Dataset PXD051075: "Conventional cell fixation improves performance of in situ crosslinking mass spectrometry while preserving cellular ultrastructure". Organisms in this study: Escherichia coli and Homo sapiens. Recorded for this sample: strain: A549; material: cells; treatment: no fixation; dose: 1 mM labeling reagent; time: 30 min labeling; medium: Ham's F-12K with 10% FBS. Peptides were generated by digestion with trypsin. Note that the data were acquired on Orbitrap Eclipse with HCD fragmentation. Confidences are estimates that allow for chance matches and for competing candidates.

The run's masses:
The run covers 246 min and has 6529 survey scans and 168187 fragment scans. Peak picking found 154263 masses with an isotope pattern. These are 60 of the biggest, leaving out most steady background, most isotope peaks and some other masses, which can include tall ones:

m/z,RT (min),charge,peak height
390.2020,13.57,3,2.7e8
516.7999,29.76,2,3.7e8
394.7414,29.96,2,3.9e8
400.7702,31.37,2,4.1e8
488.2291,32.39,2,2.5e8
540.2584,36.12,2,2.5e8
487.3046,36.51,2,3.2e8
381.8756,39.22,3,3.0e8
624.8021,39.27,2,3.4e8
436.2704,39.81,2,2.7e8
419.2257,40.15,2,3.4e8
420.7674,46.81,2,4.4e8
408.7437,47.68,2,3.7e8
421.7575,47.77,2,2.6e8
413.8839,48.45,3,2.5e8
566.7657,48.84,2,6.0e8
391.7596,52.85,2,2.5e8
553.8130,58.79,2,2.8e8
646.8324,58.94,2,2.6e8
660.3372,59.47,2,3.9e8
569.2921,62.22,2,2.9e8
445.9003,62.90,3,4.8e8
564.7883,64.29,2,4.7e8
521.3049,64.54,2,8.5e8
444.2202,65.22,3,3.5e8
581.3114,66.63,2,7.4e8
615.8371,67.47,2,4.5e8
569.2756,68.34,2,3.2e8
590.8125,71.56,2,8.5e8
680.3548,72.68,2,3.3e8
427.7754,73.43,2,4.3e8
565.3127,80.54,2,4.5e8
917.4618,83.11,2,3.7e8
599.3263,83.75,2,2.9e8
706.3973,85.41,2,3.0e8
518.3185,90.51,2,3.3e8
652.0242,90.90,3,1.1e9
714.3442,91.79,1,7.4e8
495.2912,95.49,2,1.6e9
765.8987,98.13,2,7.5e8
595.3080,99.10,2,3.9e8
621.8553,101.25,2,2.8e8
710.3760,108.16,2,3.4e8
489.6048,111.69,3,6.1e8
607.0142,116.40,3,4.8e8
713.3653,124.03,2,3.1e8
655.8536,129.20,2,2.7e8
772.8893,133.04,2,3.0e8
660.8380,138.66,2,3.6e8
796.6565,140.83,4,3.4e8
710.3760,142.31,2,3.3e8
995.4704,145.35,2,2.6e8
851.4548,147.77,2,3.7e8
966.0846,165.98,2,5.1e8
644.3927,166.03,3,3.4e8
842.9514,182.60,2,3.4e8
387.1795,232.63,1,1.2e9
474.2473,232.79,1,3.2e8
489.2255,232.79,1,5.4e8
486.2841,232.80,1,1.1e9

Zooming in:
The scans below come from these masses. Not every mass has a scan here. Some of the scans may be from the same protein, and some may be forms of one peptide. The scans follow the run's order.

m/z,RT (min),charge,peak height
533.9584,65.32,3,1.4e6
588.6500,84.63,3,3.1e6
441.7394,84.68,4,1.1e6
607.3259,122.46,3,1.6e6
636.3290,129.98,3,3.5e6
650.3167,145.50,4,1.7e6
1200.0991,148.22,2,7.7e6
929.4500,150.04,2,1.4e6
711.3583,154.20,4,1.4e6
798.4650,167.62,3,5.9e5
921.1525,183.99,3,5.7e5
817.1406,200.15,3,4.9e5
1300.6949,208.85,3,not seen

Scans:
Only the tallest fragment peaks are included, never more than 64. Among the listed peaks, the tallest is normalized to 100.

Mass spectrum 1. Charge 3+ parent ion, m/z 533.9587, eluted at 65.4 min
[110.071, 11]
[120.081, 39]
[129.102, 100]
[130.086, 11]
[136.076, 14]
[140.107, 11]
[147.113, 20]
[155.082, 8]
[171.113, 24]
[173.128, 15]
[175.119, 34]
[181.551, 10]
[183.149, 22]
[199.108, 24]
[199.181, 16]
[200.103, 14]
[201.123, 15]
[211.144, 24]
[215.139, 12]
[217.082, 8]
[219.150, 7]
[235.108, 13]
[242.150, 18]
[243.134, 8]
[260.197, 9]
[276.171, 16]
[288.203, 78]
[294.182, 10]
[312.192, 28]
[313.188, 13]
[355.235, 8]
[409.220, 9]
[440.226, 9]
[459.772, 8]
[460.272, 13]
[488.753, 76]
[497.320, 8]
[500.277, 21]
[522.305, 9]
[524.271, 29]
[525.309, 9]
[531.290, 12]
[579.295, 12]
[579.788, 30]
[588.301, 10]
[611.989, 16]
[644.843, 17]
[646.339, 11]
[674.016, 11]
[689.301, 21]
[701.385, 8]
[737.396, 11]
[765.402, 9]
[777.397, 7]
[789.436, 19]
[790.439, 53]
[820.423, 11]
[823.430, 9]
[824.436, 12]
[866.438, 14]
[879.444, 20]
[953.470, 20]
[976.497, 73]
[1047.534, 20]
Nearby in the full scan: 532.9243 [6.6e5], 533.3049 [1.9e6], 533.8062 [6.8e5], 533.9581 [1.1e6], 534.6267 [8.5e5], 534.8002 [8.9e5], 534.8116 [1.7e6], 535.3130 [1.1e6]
Match: TPLLQAPGGPHQDLR 99%
Fragment annotation: 110.071 H immonium; 155.082 int. PG; 171.113 a2; 175.119 y1; 183.149 int. PL-CO; 199.108 b2; 200.103 int. QA; 211.144 int. PL; 242.150 int. LQ; 288.203 y2; 294.182 b3-H2O; 312.192 b3; 313.188 int. LQA; 355.235 int. LLQ; 440.226 y8++; 488.753 y9++; 500.277 y14+++; 524.271 y10++; 531.290 y4; 579.295 y11-H2O++; 579.788 y11-NH3++; 588.301 y11++; 644.843 y12++; 701.385 y13++; 765.402 y6; 879.444 y8; 976.497 y9; 1047.534 y10

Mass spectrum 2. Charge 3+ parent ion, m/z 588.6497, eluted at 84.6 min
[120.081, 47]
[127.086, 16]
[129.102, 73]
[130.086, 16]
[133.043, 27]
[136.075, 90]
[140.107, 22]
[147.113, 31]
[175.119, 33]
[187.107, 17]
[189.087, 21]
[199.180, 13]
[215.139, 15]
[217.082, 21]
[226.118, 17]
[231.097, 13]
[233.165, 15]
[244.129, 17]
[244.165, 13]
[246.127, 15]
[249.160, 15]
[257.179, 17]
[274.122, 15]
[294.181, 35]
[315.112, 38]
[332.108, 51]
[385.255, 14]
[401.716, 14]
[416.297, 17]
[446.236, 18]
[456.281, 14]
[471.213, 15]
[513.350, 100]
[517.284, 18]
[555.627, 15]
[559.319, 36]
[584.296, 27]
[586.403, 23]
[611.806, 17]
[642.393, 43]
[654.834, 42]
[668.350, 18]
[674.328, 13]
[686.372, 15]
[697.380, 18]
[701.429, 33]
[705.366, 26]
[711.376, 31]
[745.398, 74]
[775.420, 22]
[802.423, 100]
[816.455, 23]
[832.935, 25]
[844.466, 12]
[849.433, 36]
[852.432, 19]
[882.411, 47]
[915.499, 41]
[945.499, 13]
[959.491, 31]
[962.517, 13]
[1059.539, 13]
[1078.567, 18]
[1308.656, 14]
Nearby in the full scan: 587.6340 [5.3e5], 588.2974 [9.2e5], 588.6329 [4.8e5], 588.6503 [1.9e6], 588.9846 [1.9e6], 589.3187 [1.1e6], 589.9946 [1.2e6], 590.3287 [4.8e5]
Match: VDKITEYLC[Carbamidomethyl]EPLRK 99%
Fragment annotation: 129.102 y1-H2O; 130.086 y1-NH3; 133.043 C(cam) immonium; 136.075 Y immonium; 147.113 y1; 187.107 a2; 215.139 int. IT; 231.097 int. TE; 244.129 int. DK; 246.127 int. LC[Carbamidomethyl]-CO; 257.179 y4++; 274.122 int. LC[Carbamidomethyl]; 401.716 y6++; 416.297 y3; 456.281 b4; 513.350 y4; 517.284 y12+++; 555.627 y13+++; 642.393 y5; 654.834 y10++; 686.372 b6; 711.376 y11++; 775.420 y12++; 802.423 y6; 832.935 y13++; 849.433 b7; 915.499 y7; 945.499 b8-NH3; 962.517 b8; 1078.567 y8; 1308.656 y10

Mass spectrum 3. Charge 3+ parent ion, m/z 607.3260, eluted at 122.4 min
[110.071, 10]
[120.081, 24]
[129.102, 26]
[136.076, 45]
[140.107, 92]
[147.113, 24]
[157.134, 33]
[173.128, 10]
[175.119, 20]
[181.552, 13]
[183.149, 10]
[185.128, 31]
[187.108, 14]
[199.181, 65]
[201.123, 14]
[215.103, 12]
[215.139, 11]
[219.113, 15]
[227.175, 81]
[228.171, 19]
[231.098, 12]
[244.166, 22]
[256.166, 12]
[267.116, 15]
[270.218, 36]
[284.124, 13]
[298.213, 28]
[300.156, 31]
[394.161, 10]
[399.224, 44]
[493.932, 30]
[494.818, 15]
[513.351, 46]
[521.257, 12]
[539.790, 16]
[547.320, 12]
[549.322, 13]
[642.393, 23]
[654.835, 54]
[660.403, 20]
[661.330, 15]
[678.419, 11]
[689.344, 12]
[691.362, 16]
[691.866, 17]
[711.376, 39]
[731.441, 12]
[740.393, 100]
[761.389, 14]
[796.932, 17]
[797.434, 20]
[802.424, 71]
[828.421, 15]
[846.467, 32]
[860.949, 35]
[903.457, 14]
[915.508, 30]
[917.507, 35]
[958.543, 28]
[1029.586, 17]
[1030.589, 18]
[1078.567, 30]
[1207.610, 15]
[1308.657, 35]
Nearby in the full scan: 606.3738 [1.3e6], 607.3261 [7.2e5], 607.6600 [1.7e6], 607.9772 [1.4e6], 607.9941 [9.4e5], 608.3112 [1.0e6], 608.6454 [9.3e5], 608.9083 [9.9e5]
Compared with scan 2, this peptide measures about 56.03 Da heavier. Shared peaks include that scan's y4, y5, y6, y7, y8, y10, y10++ and y11++. Shifted by that mass, divided by the ion's charge: scan 2's y13++ to 860.949.
Match: VDK[Propionyl]ITEYLC[Carbamidomethyl]EPLRK 90%
Fragment annotation: 129.102 y1-H2O; 136.076 Y immonium; 147.113 y1; 187.108 a2; 215.103 b2; 394.161 int. TEY; 399.224 b3; 513.351 y4; 539.790 y8++; 642.393 y5; 654.835 y10++; 711.376 y11++; 802.424 y6; 828.421 b13-H2O++; 860.949 y13++; 915.508 y7; 1078.567 y8; 1207.610 y9; 1308.657 y10

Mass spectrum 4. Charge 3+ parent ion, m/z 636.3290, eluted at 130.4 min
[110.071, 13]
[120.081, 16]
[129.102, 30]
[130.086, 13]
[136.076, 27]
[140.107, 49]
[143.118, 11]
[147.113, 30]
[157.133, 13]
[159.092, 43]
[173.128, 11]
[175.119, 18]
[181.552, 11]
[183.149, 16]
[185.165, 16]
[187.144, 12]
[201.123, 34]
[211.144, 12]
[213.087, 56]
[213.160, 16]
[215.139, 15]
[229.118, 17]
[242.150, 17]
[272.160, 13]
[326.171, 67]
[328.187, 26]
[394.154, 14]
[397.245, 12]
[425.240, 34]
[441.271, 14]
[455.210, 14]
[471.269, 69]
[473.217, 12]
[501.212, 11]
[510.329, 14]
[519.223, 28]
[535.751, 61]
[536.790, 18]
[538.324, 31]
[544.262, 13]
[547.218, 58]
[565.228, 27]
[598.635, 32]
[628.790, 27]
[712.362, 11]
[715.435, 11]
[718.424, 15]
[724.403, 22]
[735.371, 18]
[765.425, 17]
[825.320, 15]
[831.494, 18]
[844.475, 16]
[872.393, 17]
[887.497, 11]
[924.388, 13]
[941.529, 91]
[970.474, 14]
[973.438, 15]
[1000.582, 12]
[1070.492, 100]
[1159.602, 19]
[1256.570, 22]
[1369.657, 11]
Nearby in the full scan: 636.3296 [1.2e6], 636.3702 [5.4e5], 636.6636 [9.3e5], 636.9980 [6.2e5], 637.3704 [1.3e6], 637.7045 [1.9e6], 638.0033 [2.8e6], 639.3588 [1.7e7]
Match: IPDIVLWPTC[Carbamidomethyl]HDDVVK 99%
Fragment annotation: 110.071 H immonium; 129.102 y1-H2O; 130.086 y1-NH3; 147.113 y1; 159.092 W immonium; 173.128 y3++; 183.149 a2; 211.144 b2; 326.171 b3; 328.187 int. DIV; 425.240 int. PDIV; 441.271 int. DIVL; 510.329 a5; 535.751 y9++; 538.324 b5; 598.635 y15+++; 628.790 y10++; 712.362 y6; 724.403 int. PDIVLW; 872.393 y7; 973.438 y8; 1070.492 y9; 1256.570 y10; 1369.657 y11

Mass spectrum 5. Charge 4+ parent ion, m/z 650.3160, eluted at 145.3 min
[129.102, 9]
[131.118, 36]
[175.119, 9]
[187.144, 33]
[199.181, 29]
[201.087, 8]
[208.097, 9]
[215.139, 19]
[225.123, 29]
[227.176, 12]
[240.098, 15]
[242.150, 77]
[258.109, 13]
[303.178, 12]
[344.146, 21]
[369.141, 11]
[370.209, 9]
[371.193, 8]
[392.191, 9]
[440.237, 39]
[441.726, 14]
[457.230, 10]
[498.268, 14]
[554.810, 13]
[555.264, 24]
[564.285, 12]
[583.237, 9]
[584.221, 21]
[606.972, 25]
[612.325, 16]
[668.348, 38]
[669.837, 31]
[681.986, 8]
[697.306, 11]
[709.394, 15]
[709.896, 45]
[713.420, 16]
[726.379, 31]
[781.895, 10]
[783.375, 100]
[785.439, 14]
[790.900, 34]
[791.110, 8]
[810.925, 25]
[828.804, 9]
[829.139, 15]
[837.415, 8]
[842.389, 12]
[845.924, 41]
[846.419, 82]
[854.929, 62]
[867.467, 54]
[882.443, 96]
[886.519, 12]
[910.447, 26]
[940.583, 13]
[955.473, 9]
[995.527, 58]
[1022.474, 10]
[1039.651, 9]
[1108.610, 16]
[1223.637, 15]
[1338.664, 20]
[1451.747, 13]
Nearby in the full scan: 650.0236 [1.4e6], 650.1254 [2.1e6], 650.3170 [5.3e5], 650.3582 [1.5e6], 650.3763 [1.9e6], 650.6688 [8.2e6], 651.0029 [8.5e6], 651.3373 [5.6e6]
Match: LIEMEC[Carbamidomethyl]LEC[Carbamidomethyl]ESEALRLESKMK 20%; DLPALQ[Deamidated]EALRDSSM[Oxidation]EEGVSAVAHR 10%
Fragment annotation for the first candidate: 129.102 y1-H2O; 199.181 a2; 227.176 b2; 781.895 y13-H2O++; 790.900 y13++; 846.419 y14-H2O++

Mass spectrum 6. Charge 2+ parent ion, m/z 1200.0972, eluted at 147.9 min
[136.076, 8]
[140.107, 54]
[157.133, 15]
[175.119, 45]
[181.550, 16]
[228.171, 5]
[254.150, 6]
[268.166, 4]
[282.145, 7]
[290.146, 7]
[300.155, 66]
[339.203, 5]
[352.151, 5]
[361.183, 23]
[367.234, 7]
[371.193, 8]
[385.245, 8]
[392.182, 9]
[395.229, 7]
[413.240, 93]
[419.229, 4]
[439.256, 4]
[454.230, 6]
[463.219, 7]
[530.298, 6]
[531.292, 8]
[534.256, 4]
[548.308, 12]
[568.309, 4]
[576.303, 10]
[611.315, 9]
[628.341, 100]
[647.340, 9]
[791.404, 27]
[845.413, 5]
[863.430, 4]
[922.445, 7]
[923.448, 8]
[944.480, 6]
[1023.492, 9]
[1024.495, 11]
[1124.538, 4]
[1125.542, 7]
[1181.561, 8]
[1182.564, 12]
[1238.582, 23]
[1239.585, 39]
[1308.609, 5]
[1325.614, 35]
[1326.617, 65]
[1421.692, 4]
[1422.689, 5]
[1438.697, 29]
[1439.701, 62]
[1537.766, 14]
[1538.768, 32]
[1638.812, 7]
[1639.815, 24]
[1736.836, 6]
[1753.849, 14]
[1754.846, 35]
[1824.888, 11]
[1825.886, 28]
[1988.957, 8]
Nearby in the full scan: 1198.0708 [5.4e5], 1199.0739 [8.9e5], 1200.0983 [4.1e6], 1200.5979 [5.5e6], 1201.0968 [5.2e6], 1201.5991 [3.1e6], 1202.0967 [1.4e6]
Match: unknown

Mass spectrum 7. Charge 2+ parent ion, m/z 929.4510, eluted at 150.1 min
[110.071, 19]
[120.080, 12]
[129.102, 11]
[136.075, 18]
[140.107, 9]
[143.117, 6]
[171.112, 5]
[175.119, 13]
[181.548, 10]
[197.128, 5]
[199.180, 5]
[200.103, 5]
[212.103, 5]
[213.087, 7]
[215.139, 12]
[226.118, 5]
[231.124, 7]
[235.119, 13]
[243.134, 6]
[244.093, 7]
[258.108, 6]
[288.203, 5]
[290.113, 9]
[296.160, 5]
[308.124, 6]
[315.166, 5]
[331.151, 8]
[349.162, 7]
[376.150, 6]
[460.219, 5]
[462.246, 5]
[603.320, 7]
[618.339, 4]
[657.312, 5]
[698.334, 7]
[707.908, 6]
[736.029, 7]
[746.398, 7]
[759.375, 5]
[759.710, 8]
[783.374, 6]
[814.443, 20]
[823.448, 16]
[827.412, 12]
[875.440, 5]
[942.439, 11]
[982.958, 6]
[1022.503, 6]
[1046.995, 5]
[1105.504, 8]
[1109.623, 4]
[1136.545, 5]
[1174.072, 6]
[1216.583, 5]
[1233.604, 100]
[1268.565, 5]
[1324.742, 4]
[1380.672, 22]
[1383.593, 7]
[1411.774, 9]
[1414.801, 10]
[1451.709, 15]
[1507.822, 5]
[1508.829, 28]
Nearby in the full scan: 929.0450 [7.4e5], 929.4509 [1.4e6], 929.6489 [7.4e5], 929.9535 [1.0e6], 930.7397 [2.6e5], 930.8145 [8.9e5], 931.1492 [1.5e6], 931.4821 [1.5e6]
Match: YGSVAFPNFEQGVACLR 99%
Fragment annotation: 120.080 F immonium; 136.075 Y immonium; 175.119 y1; 288.203 y2; 290.113 b3-H2O; 308.124 b3; 315.166 int. GSVA; 460.219 b5-H2O; 462.246 y4; 618.339 y6; 746.398 y7; 875.440 y8; 1022.503 y9; 1136.545 y10; 1216.583 y11-NH3; 1233.604 y11; 1380.672 y12; 1451.709 y13

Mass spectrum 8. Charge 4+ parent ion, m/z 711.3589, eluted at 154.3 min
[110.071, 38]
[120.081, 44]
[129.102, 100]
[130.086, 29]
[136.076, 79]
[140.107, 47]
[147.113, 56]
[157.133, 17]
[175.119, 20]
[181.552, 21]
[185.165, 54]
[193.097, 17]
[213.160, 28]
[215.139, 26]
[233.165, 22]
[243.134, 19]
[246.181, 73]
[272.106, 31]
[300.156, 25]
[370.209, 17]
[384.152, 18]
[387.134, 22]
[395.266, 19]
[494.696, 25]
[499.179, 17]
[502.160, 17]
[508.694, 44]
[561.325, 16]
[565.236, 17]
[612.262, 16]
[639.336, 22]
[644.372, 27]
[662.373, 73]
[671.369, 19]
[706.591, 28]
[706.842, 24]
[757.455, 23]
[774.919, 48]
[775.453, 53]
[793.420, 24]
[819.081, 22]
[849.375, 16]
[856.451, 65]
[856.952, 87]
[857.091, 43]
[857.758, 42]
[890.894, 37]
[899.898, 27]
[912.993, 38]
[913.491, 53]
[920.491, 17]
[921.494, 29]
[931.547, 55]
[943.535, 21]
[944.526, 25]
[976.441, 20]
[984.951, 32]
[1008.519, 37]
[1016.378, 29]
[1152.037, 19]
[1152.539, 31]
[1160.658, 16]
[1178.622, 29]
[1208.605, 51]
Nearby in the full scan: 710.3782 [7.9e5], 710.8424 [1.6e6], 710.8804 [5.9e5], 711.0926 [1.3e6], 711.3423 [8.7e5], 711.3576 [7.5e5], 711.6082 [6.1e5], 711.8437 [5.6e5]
Match: MSTGPDIHHFIMGSEGTLGVITEATIK 90%
Fragment annotation: 110.071 H immonium; 120.081 F immonium; 129.102 y1-H2O; 130.086 y1-NH3; 147.113 y1; 561.325 y5; 662.373 y6; 775.453 y7; 849.375 b16++; 890.894 b17-H2O++; 899.898 b17++; 931.547 y9; 984.951 b19++

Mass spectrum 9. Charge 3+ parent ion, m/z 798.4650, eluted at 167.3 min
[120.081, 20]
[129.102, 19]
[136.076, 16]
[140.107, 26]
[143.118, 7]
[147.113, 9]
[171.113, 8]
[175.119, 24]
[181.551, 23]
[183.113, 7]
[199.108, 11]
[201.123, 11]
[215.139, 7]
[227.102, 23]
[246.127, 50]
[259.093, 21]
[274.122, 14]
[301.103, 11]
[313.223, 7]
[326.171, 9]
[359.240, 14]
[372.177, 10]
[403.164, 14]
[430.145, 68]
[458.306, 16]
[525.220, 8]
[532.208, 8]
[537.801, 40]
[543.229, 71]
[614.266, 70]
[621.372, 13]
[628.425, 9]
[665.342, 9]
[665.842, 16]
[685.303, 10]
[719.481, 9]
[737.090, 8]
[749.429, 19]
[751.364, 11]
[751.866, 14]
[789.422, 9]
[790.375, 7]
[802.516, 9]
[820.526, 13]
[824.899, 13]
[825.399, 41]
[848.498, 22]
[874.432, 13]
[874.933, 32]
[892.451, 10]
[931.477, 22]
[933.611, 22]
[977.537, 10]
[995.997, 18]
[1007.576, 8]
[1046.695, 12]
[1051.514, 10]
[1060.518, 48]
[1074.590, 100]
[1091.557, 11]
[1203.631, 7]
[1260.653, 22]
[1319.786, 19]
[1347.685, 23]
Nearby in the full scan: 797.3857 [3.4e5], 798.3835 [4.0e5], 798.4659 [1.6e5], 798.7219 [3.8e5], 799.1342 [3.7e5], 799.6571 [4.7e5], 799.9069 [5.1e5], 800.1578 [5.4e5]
Match: KLAPPLVTLLSGEPEVQYVALR 99%
Fragment annotation: 136.076 Y immonium; 175.119 y1; 313.223 b3; 326.171 int. PEV; 359.240 y3; 458.306 y4; 537.801 y9++; 621.372 y5; 665.342 y12-H2O++; 719.481 b7; 749.429 y6; 802.516 b8-H2O; 820.526 b8; 848.498 y7; 933.611 b9; 977.537 y8; 1046.695 b10; 1074.590 y9; 1203.631 y10; 1260.653 y11; 1319.786 b13; 1347.685 y12

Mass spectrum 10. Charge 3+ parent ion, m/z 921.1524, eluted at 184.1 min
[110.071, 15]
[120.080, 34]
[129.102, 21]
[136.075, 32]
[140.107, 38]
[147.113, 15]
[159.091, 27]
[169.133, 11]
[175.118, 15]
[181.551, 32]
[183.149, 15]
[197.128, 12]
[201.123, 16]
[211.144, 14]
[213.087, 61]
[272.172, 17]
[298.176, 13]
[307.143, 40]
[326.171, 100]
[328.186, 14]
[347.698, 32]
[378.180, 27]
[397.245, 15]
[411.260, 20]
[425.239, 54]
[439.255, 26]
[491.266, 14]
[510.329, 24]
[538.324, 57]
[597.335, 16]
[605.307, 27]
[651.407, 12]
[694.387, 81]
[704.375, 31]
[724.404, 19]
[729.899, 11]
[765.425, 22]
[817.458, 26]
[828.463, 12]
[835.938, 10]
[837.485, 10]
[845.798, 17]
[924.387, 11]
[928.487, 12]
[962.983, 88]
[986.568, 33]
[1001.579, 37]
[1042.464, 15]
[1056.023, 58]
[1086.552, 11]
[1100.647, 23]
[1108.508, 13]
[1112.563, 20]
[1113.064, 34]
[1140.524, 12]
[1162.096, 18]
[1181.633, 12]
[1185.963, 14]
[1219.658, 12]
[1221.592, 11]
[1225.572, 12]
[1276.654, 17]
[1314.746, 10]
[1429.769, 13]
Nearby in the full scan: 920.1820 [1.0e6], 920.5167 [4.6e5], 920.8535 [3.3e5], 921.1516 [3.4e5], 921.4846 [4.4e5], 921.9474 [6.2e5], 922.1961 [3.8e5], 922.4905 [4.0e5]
Against scan 4, this peptide measures about 854.47 Da heavier. The peaks in common include that scan's b2, b3, b5 and y1. Moved by the same mass, divided by the ion's charge: that scan's y9++ to 962.983 (y16++ here), y10++ to 1056.023 (y17++ here).
Match: IPDIVLWPTC[Carbamidomethyl]HDDVVK[Propionyl]IVNLAC[Carbamidomethyl]K 90%
Fragment annotation: 110.071 H immonium; 129.102 y1-H2O; 147.113 y1; 159.091 W immonium; 183.149 a2; 211.144 b2; 213.087 int. PD; 298.176 a3; 307.143 y2; 326.171 b3; 328.186 int. DIV; 378.180 y3; 411.260 a4; 425.239 int. PDIV; 439.255 b4; 491.266 y4; 510.329 a5; 538.324 b5; 605.307 y5; 651.407 b6; 704.375 y6; 724.404 int. PDIVLW; 817.458 y7; 837.485 b7; 962.983 y16++; 1001.579 y8; 1056.023 y17++; 1100.647 y9; 1112.563 y18++; 1113.064 y18++ 13C; 1162.096 y19++; 1314.746 y11; 1429.769 y12

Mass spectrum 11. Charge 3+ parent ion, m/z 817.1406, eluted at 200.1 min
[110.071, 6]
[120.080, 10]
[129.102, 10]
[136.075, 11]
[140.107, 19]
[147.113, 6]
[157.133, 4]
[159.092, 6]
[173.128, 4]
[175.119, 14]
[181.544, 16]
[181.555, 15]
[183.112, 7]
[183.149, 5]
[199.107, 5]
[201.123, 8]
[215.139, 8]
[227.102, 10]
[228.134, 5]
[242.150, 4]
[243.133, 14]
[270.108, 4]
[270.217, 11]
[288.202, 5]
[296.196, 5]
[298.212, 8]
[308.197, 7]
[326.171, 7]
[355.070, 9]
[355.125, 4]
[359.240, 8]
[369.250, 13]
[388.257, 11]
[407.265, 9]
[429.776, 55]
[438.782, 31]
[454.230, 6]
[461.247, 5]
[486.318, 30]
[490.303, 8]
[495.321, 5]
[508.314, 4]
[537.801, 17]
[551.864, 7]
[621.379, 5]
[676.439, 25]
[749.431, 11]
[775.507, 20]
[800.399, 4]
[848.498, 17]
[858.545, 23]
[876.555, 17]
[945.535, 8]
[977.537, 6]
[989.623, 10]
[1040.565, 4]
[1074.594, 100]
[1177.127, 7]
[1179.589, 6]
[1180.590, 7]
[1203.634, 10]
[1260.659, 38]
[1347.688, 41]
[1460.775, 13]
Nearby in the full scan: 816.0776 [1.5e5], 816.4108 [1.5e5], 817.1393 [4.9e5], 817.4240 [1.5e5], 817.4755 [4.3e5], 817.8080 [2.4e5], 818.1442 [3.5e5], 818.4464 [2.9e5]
Match: K[Propionyl]LAPPLVTLLSGEPEVQYVALR 45%; [Propionyl]-KLAPPLVTLLSGEPEVQYVALR 40%
The site of the modification is ambiguous.
Fragment annotation for the first candidate: 136.075 Y immonium; 157.133 a1; 173.128 int. VT-CO; 175.119 y1; 183.112 int. VT-H2O; 199.107 int. EP-CO; 201.123 int. VT; 215.139 int. TL; 227.102 int. EP; 228.134 int. VQ; 270.217 a2; 288.202 y2; 298.212 b2; 308.197 int. PPL; 326.171 int. PEV; 359.240 y3; 369.250 b3; 388.257 b7++; 407.265 int. PPLV; 429.776 b8-H2O++; 438.782 b8++; 454.230 int. PEVQ; 486.318 b9-H2O++; 495.321 b9++; 508.314 int. PPLVT; 537.801 y9++; 551.864 b10++; 676.439 b6; 749.431 y6; 775.507 b7; 848.498 y7; 858.545 b8-H2O; 876.555 b8; 977.537 y8; 1074.594 y9; 1203.634 y10; 1260.659 y11; 1347.688 y12; 1460.775 y13

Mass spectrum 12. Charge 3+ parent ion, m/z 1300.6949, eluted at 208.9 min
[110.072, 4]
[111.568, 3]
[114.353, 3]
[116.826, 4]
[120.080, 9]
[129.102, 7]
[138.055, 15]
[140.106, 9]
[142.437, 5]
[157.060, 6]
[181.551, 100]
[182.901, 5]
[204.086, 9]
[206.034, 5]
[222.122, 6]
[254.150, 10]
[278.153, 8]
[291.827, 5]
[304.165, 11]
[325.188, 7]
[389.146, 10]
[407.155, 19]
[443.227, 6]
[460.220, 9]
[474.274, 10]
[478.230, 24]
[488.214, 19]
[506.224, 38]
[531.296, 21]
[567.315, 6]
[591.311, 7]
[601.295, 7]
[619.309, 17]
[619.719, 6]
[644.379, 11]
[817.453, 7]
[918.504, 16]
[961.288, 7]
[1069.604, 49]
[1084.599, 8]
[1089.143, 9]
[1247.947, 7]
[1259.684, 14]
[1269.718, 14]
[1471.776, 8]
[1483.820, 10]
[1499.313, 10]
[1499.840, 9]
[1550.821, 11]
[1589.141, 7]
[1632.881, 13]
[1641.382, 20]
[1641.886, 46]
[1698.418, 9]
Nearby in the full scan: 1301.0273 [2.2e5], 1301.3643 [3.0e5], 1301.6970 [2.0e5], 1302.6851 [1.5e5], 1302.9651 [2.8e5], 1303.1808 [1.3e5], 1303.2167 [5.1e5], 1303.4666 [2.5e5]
Match: N[Deamidated]SFGVIPSTPLAIHTPLMPNQSIDVSLPLNTLGPVMK 85%
Fragment annotation: 110.072 H immonium; 120.080 F immonium; 129.102 y1-H2O; 254.150 int. GPV; 278.153 y2; 304.165 int. FGV; 325.188 int. PLN; 389.146 b4-H2O; 407.155 b4; 443.227 int. NQSI; 474.274 y4; 478.230 a5; 488.214 b5-H2O; 506.224 b5; 531.296 y5; 567.315 int. PSTPLA; 591.311 a6; 601.295 b6-H2O; 619.309 b6; 644.379 y6; 1069.604 y10; 1269.718 y12; 1483.820 y14; 1632.881 y31-NH3++; 1641.382 y31++; 1641.886 y31++ 13C

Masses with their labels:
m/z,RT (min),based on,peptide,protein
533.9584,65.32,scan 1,TPLLQAPGGPHQDLR,TCIRG1
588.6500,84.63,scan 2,VDKITEYLC[Carbamidomethyl]EPLRK,AP2B1 (or a close relative)
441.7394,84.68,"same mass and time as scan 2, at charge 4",VDKITEYLC[Carbamidomethyl]EPLRK,AP2B1 (or a close relative)
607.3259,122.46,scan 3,VDK[Propionyl]ITEYLC[Carbamidomethyl]EPLRK,AP2B1 (or a close relative)
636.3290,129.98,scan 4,IPDIVLWPTC[Carbamidomethyl]HDDVVK,AGPS
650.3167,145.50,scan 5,LIEMEC[Carbamidomethyl]LEC[Carbamidomethyl]ESEALRLESKMK (only a guess),-
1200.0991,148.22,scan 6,no label,-
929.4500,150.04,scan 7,YGSVAFPNFEQGVACLR,AGPS
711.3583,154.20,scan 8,MSTGPDIHHFIMGSEGTLGVITEATIK,AGPS
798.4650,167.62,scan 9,KLAPPLVTLLSGEPEVQYVALR,AP2B1
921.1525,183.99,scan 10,IPDIVLWPTC[Carbamidomethyl]HDDVVK[Propionyl]IVNLAC[Carbamidomethyl]K,AGPS
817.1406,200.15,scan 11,K[Propionyl]LAPPLVTLLSGEPEVQYVALR (site uncertain),AP2B1
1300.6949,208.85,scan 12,N[Deamidated]SFGVIPSTPLAIHTPLMPNQSIDVSLPLNTLGPVMK,AP2B1

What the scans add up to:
- Scans 2, 3, 9, 11 and 12: 3 peptides of AP-2 complex subunit beta (AP2B1, P63010). These scans cover residues 115-128, 283-304 and 760-796 of its 937 residues. 1 of the peptides could also come from a close relative.
- Scans 4, 7, 8 and 10: 4 peptides of Alkyldihydroxyacetonephosphate synthase, peroxisomal (AGPS, O00116). These scans cover residues 205-227, 354-380 and 390-406 of its 658 residues.